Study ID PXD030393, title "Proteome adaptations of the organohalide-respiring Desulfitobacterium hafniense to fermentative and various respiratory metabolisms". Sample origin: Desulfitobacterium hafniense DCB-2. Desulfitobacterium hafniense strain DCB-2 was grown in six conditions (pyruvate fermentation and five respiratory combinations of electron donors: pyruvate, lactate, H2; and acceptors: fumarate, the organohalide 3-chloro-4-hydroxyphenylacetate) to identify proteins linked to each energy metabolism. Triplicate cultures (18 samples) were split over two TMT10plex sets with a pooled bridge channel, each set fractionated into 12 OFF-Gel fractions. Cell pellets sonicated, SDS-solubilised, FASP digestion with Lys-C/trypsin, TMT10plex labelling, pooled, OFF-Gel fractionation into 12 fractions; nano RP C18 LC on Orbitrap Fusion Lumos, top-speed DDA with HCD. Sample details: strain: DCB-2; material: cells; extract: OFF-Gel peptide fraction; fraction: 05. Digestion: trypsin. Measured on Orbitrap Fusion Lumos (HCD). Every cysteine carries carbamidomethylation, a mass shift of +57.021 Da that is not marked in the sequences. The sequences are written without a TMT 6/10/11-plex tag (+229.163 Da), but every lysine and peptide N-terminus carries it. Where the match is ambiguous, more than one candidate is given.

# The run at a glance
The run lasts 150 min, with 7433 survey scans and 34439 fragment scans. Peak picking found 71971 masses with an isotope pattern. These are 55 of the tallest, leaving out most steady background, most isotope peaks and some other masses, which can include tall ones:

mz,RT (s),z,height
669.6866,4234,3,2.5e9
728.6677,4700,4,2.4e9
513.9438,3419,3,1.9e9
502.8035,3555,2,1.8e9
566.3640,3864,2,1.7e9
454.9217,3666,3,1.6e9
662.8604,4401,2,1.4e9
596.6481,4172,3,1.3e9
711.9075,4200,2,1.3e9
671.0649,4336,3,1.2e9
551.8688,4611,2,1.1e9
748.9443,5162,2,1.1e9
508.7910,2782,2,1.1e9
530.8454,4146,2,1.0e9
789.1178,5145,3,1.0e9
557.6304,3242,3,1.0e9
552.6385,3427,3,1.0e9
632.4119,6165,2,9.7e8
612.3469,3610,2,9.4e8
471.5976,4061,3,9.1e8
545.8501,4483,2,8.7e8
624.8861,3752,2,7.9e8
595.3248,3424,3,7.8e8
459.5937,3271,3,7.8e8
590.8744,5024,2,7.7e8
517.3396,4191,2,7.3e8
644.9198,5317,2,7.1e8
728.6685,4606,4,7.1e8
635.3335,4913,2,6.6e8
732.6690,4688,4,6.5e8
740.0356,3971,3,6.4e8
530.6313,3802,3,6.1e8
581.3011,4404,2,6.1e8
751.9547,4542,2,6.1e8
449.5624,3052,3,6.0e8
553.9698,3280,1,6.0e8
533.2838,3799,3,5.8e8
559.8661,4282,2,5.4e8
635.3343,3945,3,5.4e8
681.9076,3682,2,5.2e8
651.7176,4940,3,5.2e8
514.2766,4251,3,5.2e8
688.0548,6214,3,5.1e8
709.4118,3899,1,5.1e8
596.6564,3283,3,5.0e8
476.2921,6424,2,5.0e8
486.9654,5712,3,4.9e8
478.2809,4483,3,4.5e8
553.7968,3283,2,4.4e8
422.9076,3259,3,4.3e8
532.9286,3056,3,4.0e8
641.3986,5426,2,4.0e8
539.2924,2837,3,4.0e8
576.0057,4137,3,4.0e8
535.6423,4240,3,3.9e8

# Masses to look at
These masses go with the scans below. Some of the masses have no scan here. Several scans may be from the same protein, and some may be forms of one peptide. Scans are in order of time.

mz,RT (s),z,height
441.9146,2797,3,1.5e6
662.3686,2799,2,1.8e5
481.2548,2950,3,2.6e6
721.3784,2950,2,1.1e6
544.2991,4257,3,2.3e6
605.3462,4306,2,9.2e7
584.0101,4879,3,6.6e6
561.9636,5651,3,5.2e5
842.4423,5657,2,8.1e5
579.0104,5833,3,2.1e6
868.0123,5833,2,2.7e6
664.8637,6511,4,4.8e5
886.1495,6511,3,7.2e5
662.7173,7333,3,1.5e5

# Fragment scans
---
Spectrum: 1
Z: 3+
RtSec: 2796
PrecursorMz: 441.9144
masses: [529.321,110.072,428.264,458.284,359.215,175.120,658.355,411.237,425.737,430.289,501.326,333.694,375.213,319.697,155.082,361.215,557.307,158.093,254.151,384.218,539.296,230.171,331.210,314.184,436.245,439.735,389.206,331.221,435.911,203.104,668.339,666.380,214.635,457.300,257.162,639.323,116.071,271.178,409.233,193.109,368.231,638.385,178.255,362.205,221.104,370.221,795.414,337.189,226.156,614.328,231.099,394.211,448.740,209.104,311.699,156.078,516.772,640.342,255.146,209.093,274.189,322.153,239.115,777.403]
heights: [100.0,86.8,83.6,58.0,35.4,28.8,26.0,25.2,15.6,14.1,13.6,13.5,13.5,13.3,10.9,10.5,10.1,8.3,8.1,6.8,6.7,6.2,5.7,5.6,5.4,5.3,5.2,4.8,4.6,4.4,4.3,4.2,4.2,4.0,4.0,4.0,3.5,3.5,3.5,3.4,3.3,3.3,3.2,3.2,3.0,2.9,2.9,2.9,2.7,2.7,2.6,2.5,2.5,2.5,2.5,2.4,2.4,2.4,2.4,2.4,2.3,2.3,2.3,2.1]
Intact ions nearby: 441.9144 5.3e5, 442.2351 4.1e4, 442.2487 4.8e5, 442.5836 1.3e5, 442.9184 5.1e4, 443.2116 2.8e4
Putative peptide: EVAHTEPGVR
Match confidence: confident
Source protein: Elongation factor P (efp, Q24UX6)
Annotated peaks:
110.072 → imm(H)
155.082 → PG internal
158.093 → y1-NH3
175.120 → y1
203.104 → TE-CO internal
209.104 → AH internal
214.635 → y4²⁺
221.104 → HT-H2O internal
230.171 → whole tag
231.099 → TE internal
239.115 → HT internal
254.151 → PGV internal
257.162 → y2-NH3
274.189 → y2
314.184 → y3-NH3
331.210 → y3
331.221 → a1
333.694 → b4²⁺
359.215 → b1
375.213 → b5-H2O²⁺
384.218 → b5²⁺
389.206 → y7-H2O²⁺
411.237 → y4-NH3
428.264 → y4
430.289 → a2
435.911 → parent-H2O³⁺
436.245 → parent-H2O³⁺ M+1
439.735 → b6-H2O²⁺
448.740 → b6²⁺
458.284 → b2
501.326 → a3
516.772 → b8-H2O²⁺
529.321 → b3
539.296 → y5-H2O
557.307 → y5
638.385 → a4
640.342 → y6-H2O
658.355 → y6
666.380 → b4
777.403 → y7-H2O
795.414 → y7

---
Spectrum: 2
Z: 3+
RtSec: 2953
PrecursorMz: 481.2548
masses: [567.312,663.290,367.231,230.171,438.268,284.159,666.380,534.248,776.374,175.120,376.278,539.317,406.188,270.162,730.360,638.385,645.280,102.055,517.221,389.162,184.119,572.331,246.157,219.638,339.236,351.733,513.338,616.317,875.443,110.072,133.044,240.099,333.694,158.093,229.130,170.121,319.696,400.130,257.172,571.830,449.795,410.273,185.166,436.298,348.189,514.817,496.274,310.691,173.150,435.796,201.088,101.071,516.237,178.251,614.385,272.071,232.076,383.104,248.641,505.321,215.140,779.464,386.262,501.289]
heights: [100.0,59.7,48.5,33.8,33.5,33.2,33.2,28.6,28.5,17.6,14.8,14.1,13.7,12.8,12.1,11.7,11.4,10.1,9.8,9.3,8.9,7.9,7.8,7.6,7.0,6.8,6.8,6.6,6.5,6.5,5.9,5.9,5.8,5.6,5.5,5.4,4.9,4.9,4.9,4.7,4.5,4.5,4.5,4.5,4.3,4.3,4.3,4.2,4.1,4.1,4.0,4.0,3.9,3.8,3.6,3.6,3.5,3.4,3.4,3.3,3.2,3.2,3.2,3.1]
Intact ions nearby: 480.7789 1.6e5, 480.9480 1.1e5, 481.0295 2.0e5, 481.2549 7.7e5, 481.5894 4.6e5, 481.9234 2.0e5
Putative peptide: HAEVIEQCAR
Match confidence: confident
Source protein: Oxidoreductase domain protein (Dhaf_2064, B8FRW3)
Annotated peaks:
101.071 → imm(Q)
102.055 → imm(E)
110.072 → imm(H)
133.044 → imm(C(cam))
158.093 → y1-NH3
175.120 → y1
184.119 → b1²⁺
201.088 → AE internal
219.638 → b2²⁺
229.130 → y2-NH3
230.171 → whole tag
232.076 → CA internal
246.157 → y2
284.159 → b3²⁺
333.694 → b4²⁺
339.236 → a1
367.231 → b1
389.162 → y3-NH3
406.188 → y3
410.273 → a2
438.268 → b2
516.237 → y4-H2O
517.221 → y4-NH3
534.248 → y4
539.317 → a3
567.312 → b3
638.385 → a4
645.280 → y5-H2O
663.290 → y5
666.380 → b4
776.374 → y6
779.464 → b5
875.443 → y7

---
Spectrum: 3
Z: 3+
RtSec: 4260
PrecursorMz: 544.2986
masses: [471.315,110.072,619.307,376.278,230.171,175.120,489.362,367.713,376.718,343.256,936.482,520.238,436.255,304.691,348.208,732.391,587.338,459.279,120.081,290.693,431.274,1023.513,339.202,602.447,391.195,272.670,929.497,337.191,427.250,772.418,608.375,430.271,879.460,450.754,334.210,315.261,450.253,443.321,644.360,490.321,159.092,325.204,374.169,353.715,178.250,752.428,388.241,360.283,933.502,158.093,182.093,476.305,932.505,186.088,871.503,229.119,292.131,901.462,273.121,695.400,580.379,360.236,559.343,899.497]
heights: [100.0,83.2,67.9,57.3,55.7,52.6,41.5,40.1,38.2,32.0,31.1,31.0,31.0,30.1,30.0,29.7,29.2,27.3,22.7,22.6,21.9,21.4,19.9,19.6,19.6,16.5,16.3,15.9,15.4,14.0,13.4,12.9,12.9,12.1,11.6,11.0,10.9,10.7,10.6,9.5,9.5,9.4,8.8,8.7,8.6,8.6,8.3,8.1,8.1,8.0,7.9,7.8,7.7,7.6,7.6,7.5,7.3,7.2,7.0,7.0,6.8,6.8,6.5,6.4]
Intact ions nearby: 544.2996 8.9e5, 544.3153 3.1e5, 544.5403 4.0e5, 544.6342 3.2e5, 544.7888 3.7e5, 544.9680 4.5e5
Putative peptide: IQHSGFIVETDR
Match confidence: confident
Source protein: Hydrolase (Dhaf_4886, B8G0E4)
Annotated peaks:
110.072 → imm(H)
120.081 → imm(F)
158.093 → y1-NH3
175.120 → y1
229.119 → VE internal
230.171 → whole tag
273.121 → y2-NH3
292.131 → SGF internal
304.691 → b3²⁺
315.261 → a1
339.202 → b4-H2O²⁺
343.256 → b1
348.208 → b4²⁺
367.713 → b5-H2O²⁺
374.169 → y3-NH3
376.718 → b5²⁺
391.195 → y3
443.321 → a2
450.253 → b6²⁺
450.754 → b6²⁺ M+1
471.315 → b2
520.238 → y4
580.379 → a3
608.375 → b3
619.307 → y5
732.391 → y6
752.428 → b5
871.503 → a6
879.460 → y7
899.497 → b6
936.482 → y8
1023.513 → y9

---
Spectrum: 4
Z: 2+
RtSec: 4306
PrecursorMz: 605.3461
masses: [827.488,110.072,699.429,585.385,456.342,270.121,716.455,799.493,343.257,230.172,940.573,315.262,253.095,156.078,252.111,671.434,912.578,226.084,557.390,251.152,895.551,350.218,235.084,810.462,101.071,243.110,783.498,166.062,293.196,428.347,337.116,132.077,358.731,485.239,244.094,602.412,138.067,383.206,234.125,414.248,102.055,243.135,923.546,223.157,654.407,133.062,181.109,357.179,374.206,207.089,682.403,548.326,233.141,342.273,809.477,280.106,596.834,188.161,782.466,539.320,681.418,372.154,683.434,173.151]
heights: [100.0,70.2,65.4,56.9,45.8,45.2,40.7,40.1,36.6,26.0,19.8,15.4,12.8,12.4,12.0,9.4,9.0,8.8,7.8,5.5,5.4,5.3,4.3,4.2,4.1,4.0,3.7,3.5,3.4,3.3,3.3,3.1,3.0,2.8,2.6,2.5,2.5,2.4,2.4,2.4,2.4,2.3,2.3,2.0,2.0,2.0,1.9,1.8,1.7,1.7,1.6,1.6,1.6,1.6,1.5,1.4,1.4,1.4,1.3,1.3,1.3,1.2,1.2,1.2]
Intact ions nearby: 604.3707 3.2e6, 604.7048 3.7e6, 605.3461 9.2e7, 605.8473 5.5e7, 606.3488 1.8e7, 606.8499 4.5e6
Putative peptide: ILENQIHN
Match confidence: confident
Source protein: 4Fe-4S ferredoxin iron-sulfur binding domain protein (Dhaf_0675, B8FVV4)
Annotated peaks:
101.071 → imm(Q)
102.055 → imm(E)
110.072 → imm(H)
133.062 → y1
223.157 → IH-CO internal
226.084 → EN-H2O internal
230.172 → whole tag
243.110 → NQ internal
243.135 → LE internal
244.094 → EN internal
251.152 → IH internal
252.111 → y2-H2O
253.095 → y2-NH3
270.121 → y2
315.262 → a1
343.257 → b1
357.179 → LEN internal
372.154 → ENQ internal
383.206 → y3
428.347 → a2
456.342 → b2
485.239 → LENQ internal
539.320 → b7²⁺
557.390 → a3
585.385 → b3
596.834 → parent-NH3²⁺
671.434 → a4
681.418 → b4-H2O
682.403 → b4-NH3
699.429 → b4
799.493 → a5
809.477 → b5-H2O
810.462 → b5-NH3
827.488 → b5
912.578 → a6
923.546 → b6-NH3
940.573 → b6

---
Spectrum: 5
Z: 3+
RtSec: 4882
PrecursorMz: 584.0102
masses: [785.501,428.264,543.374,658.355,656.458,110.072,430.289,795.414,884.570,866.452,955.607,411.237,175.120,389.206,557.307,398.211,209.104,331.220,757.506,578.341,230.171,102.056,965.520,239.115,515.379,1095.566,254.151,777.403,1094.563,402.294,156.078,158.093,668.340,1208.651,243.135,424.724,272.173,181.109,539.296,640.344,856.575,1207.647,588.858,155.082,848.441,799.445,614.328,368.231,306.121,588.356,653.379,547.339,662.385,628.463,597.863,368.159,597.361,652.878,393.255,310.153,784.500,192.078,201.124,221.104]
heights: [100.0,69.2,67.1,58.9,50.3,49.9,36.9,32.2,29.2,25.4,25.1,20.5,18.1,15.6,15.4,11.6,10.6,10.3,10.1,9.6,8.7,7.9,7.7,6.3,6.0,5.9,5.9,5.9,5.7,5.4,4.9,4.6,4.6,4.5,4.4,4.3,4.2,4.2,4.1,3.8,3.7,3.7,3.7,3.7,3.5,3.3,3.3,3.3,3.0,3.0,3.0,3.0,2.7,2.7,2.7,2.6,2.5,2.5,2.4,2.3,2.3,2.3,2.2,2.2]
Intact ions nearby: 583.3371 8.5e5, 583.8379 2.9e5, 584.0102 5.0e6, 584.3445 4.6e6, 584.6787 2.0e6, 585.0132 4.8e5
Compared with scan 1, the neutral mass is about 426.29 Da heavier. Shared peaks include that scan's y1, y4, y5, y6 and y7. Moved by the same mass, divided by the ion's charge: that scan's b1 to 785.501 (b5 here), b2 to 884.570 (b6 here), b3 to 955.607 (b7 here), b5²⁺ to 597.361 (b9²⁺ here).
Putative peptide: TVILEVAHTEPGVR
Match confidence: confident
Source protein: Elongation factor P (efp, Q24UX6)
Annotated peaks:
102.056 → imm(E)
110.072 → imm(H)
155.082 → PG internal
158.093 → y1-NH3
175.120 → y1
181.109 → AH-CO internal
209.104 → AH internal
221.104 → HT-H2O internal
230.171 → whole tag
239.115 → HT internal
243.135 → LE internal
254.151 → PGV internal
310.153 → AHT internal
331.220 → b1
368.159 → HTE internal
389.206 → y7-H2O²⁺
398.211 → y7²⁺
402.294 → a2
411.237 → y4-NH3
424.724 → y8-H2O²⁺
428.264 → y4
430.289 → b2
515.379 → a3
539.296 → y5-H2O
543.374 → b3
557.307 → y5
588.356 → b9-H2O²⁺
588.858 → b9-H2O²⁺ M+1
597.361 → b9²⁺
597.863 → b9²⁺ M+1
628.463 → a4
640.344 → y6-H2O
652.878 → b10-H2O²⁺
653.379 → b10-H2O²⁺ M+1
656.458 → b4
658.355 → y6
757.506 → a5
777.403 → y7-H2O
785.501 → b5
795.414 → y7
848.441 → y8-H2O
856.575 → a6
866.452 → y8
884.570 → b6
955.607 → b7
965.520 → y9
1094.563 → y10
1095.566 → y10 M+1
1207.647 → y11
1208.651 → y11 M+1

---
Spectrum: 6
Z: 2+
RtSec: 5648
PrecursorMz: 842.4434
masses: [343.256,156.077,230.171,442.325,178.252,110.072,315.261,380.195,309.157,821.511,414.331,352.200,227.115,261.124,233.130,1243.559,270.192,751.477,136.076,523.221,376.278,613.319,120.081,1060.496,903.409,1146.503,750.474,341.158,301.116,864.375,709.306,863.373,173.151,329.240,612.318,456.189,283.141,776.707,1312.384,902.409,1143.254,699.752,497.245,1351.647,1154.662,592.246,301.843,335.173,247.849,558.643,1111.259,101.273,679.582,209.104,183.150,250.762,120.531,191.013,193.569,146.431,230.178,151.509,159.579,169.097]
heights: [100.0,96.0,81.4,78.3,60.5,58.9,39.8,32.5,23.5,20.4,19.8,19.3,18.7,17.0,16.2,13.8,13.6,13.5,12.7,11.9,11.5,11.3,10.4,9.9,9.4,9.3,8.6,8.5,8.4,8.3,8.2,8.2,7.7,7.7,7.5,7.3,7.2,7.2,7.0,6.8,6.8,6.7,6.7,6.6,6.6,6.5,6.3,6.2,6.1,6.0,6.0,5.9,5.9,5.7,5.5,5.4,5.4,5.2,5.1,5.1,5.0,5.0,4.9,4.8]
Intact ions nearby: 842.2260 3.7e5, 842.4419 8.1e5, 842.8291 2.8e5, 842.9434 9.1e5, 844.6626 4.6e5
Putative peptide: LVPPNAPYFDNAH
Match confidence: confident
Source protein: 4Fe-4S ferredoxin iron-sulfur binding domain protein (Dhaf_0675, B8FVV4)
Annotated peaks:
110.072 → imm(H)
120.081 → imm(F)
136.076 → imm(Y)
156.077 → y1
169.097 → AP internal
209.104 → y2-H2O
227.115 → y2
230.171 → whole tag
233.130 → PY-CO internal
261.124 → PY internal
283.141 → PNA internal
301.116 → DNA internal
309.157 → PPN internal
315.261 → a1
341.158 → y3
343.256 → b1
380.195 → PPNA internal
414.331 → a2
442.325 → b2
456.189 → y4
523.221 → PYFD internal
750.474 → b5
821.511 → b6
863.373 → y7
864.375 → y7 M+1

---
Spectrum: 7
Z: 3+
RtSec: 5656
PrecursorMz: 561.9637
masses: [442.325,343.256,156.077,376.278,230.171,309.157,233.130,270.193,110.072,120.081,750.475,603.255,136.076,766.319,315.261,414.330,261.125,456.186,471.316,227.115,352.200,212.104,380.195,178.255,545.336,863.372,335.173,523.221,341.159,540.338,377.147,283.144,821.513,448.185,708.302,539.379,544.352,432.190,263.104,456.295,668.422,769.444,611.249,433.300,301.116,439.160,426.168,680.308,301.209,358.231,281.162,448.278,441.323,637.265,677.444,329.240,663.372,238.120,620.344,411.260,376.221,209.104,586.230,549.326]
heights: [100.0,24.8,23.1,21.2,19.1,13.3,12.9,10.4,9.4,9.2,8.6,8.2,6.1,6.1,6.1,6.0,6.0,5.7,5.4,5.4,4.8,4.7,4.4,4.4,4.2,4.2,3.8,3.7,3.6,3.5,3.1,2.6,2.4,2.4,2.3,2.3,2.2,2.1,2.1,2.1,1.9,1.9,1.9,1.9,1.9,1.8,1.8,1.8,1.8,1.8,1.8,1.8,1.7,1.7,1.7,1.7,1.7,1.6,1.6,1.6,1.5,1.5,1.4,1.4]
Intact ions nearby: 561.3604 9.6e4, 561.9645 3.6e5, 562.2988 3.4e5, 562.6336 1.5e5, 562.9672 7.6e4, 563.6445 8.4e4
The same neutral mass as scan 6, at another charge and at about the same time. The peaks in common include scan 6's b2, b5, b6, y1, y2, y3, y4 and y7.
Putative peptide: LVPPNAPYFDNAH
Match confidence: confident
Source protein: 4Fe-4S ferredoxin iron-sulfur binding domain protein (Dhaf_0675, B8FVV4)
Annotated peaks:
110.072 → imm(H)
120.081 → imm(F)
136.076 → imm(Y)
156.077 → y1
209.104 → y2-H2O
212.104 → PN internal
227.115 → y2
230.171 → whole tag
233.130 → PY-CO internal
261.125 → PY internal
263.104 → FD internal
283.144 → PNA internal
301.116 → DNA internal
309.157 → PPN internal
315.261 → a1
341.159 → y3
343.256 → b1
377.147 → FDN internal
380.195 → PPNA internal
414.330 → a2
426.168 → YFD internal
432.190 → y7²⁺
439.160 → y4-NH3
442.325 → b2
448.185 → FDNA internal
456.186 → y4
523.221 → PYFD internal
539.379 → b3
586.230 → y5-NH3
603.255 → y5
637.265 → PYFDN internal
708.302 → PYFDNA internal
750.475 → b5
766.319 → y6
821.513 → b6
863.372 → y7

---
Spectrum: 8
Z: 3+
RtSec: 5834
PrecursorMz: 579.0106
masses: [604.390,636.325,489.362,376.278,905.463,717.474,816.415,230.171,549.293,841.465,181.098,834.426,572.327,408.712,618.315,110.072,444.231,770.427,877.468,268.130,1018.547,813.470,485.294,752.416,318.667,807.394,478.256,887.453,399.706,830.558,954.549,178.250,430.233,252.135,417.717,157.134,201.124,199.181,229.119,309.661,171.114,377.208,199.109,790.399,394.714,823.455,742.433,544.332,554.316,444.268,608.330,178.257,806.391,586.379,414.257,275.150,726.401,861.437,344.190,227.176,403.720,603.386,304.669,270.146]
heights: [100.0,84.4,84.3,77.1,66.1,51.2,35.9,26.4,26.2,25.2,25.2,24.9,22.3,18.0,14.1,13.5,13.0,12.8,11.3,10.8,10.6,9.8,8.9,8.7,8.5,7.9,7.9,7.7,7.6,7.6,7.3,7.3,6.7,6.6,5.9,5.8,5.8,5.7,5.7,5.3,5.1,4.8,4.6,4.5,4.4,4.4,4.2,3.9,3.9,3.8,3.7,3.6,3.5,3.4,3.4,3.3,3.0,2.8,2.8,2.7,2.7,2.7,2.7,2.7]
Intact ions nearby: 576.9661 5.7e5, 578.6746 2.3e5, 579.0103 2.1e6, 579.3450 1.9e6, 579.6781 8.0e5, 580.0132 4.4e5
Putative peptide: M(ox)TASPTAILDIK
Match confidence: confident
Source protein: Hydrolase (Dhaf_4886, B8G0E4)
Annotated peaks:
171.114 → PT-CO internal
181.098 → PT-H2O internal
199.109 → PT internal
199.181 → IL-CO internal
201.124 → LD-CO internal
227.176 → IL internal
229.119 → LD internal
230.171 → whole tag
252.135 → PTA-H2O internal
270.146 → PTA internal
376.278 → y1
377.208 → b1
414.257 → b2-CH4SO
478.256 → b2
485.294 → b3-CH4SO
489.362 → y2
549.293 → b3
572.327 → b4-CH4SO
586.379 → y3-H2O
604.390 → y3
608.330 → a4
618.315 → b4-H2O
636.325 → b4
717.474 → y4
770.427 → b6-CH4SO
816.415 → b6-H2O
830.558 → y5
834.426 → b6
841.465 → b7-CH4SO
877.468 → a7
887.453 → b7-H2O
905.463 → b7
954.549 → b8-CH4SO
1018.547 → b8

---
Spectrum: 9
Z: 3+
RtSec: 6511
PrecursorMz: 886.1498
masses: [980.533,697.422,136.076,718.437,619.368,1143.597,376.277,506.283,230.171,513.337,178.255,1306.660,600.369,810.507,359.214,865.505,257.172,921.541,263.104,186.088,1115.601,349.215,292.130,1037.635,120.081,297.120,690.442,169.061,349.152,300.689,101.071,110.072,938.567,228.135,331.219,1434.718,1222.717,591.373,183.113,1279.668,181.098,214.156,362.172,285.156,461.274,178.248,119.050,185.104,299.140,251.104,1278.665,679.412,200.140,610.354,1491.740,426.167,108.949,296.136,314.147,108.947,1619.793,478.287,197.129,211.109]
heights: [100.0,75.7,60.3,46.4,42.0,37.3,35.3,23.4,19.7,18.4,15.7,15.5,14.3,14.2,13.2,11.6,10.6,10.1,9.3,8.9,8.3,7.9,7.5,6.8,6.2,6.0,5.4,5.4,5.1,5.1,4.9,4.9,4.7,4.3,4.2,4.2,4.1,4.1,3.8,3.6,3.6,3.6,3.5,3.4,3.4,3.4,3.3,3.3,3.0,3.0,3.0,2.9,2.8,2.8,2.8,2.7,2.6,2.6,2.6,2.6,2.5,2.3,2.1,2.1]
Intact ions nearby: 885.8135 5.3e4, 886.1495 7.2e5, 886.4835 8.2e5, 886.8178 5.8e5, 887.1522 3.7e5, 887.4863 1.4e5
Putative peptide: EFLVFDYYQGQVQLPSHK
Match confidence: confident
Source protein: Hydrolase (Dhaf_4886, B8G0E4)
Annotated peaks:
101.071 → imm(Q)
110.072 → imm(H)
120.081 → imm(F)
136.076 → imm(Y)
186.088 → QG internal
200.140 → QV-CO internal
228.135 → QV internal
230.171 → whole tag
257.172 → y2²⁺
263.104 → FD internal
285.156 → GQV internal
292.130 → YQ internal
300.689 → y3²⁺
314.147 → QGQ internal
331.219 → a1
349.152 → YQG internal
349.215 → y4²⁺
359.214 → b1
362.172 → VFD internal
376.277 → y1
426.167 → FDY internal
461.274 → y6-NH3²⁺
478.287 → a2
506.283 → b2
513.337 → y2
591.373 → a3
600.369 → y3
619.368 → b3
679.412 → y4-H2O
690.442 → a4
697.422 → y4
718.437 → b4
810.507 → y5
865.505 → b5
921.541 → y6-NH3
938.567 → y6
980.533 → b6
1037.635 → y7
1115.601 → a7
1143.597 → b7
1222.717 → y9
1278.665 → a8
1279.668 → a8 M+1
1306.660 → b8
1434.718 → b9
1491.740 → b10
1619.793 → b11

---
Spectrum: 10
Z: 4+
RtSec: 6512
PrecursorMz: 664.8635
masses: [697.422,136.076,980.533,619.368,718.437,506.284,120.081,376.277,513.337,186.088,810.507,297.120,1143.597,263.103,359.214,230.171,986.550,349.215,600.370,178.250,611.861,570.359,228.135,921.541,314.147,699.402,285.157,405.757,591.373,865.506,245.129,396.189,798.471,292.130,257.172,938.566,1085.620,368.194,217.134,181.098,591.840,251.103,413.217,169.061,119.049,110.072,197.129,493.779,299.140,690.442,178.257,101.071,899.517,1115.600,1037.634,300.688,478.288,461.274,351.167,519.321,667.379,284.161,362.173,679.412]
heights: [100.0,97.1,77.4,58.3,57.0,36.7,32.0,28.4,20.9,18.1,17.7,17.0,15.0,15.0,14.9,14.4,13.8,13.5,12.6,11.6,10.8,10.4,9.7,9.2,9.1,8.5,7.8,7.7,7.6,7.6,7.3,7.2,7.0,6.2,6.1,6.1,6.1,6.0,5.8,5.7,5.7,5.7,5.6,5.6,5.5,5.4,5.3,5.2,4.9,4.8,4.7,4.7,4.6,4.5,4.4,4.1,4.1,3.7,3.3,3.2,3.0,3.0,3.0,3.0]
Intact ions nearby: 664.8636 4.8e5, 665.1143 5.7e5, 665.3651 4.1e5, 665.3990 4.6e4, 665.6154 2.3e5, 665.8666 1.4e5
The same neutral mass as scan 9, in a different charge state and at about the same time. Recurring here: scan 9's y2²⁺, y3, y3²⁺, y4, y4²⁺, y5, y6 and y7.
Putative peptide: EFLVFDYYQGQVQLPSHK
Match confidence: confident
Source protein: Hydrolase (Dhaf_4886, B8G0E4)
Annotated peaks:
101.071 → imm(Q)
110.072 → imm(H)
120.081 → imm(F)
136.076 → imm(Y)
186.088 → QG internal
228.135 → QV internal
230.171 → whole tag
257.172 → y2²⁺
263.103 → FD internal
285.157 → GQV internal
292.130 → YQ internal
300.688 → y3²⁺
314.147 → QGQ internal
349.215 → y4²⁺
359.214 → b1
362.173 → VFD internal
376.277 → y1
405.757 → y5²⁺
413.217 → QGQV internal
461.274 → y6-NH3²⁺
478.288 → a2
506.284 → b2
513.337 → y2
519.321 → y7²⁺
591.373 → a3
600.370 → y3
611.861 → y9²⁺
619.368 → b3
667.379 → y10-NH3²⁺
679.412 → y4-H2O
690.442 → a4
697.422 → y4
718.437 → b4
810.507 → y5
865.506 → b5
921.541 → y6-NH3
938.566 → y6
980.533 → b6
1037.634 → y7
1115.600 → a7
1143.597 → b7

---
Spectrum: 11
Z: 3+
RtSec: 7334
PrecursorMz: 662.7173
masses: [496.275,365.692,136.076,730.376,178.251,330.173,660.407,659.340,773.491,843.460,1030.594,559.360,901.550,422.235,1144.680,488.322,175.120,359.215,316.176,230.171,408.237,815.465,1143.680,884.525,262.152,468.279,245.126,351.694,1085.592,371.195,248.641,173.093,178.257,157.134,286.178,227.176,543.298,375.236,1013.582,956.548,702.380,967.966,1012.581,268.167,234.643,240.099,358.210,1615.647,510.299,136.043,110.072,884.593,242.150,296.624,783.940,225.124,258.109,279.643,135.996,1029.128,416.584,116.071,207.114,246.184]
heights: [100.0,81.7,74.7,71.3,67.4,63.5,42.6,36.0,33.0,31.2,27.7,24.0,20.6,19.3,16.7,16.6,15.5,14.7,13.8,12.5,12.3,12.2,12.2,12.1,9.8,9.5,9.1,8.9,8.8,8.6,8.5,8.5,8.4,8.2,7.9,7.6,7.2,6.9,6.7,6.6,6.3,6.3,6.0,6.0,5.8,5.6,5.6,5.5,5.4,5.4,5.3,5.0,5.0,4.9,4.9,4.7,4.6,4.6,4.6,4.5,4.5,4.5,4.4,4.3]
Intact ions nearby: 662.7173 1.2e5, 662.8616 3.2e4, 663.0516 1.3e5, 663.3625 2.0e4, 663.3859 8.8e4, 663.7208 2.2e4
Putative peptide: EHYAILEQLTALLSR
Match confidence: confident
Source protein: Rubrerythrin (Dhaf_2304, B8FTA1)
Annotated peaks:
110.072 → imm(H)
136.076 → imm(Y)
173.093 → TA internal
175.120 → y1
227.176 → IL internal
230.171 → whole tag
240.099 → EQ-H2O internal
242.150 → QL internal
245.126 → y2-NH3
248.641 → b2²⁺
258.109 → EQ internal
262.152 → y2
268.167 → LTA-H2O internal
286.178 → LTA internal
330.173 → b3²⁺
358.210 → y3-NH3
359.215 → b1
365.692 → b4²⁺
371.195 → LEQ internal
375.236 → y3
422.235 → b5²⁺
468.279 → a2
488.322 → y4
496.275 → b2
543.298 → b7²⁺
559.360 → y5
659.340 → b3
660.407 → y6
702.380 → a4
730.376 → b4
773.491 → y7
815.465 → a5
843.460 → b5
884.525 → y8-NH3
901.550 → y8
956.548 → b6
1012.581 → y9-H2O
1013.582 → y9-H2O M+1
1030.594 → y9
1085.592 → b7
1143.680 → y10
1144.680 → y10 M+1

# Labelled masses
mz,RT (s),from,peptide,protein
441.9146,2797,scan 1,EVAHTEPGVR,efp
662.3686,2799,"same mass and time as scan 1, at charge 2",EVAHTEPGVR,efp
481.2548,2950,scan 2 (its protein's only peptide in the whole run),HAEVIEQCAR,Oxidoreductase domain protein (B8FRW3) (rests on one peptide)
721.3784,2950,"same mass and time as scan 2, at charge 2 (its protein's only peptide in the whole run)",HAEVIEQCAR,Oxidoreductase domain protein (B8FRW3) (rests on one peptide)
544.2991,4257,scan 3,IQHSGFIVETDR,Hydrolase (B8G0E4)
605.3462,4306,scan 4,ILENQIHN,4Fe-4S ferredoxin iron-sulfur binding domain protein (B8FVV4)
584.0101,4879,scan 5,TVILEVAHTEPGVR,efp
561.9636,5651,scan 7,LVPPNAPYFDNAH,4Fe-4S ferredoxin iron-sulfur binding domain protein (B8FVV4)
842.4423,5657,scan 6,LVPPNAPYFDNAH,4Fe-4S ferredoxin iron-sulfur binding domain protein (B8FVV4)
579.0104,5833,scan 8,M(ox)TASPTAILDIK,Hydrolase (B8G0E4)
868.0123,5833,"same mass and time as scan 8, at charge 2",M(ox)TASPTAILDIK,Hydrolase (B8G0E4)
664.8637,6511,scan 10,EFLVFDYYQGQVQLPSHK,Hydrolase (B8G0E4)
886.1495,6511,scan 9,EFLVFDYYQGQVQLPSHK,Hydrolase (B8G0E4)
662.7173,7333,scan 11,EHYAILEQLTALLSR,Rubrerythrin (B8FTA1)

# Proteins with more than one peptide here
- Scans 1 and 5: 2 peptides of Elongation factor P (efp, Q24UX6). These scans cover residues 128-141 of its 185 residues.
- Scans 3, 8, 9 and 10: 3 peptides of Hydrolase (Dhaf_4886, B8G0E4). These scans cover residues 15-44 and 221-232 of its 240 residues.
- Scans 4, 6 and 7: 2 peptides of 4Fe-4S ferredoxin iron-sulfur binding domain protein (Dhaf_0675, B8FVV4). These scans cover residues 136-148 and 242-249 of its 249 residues.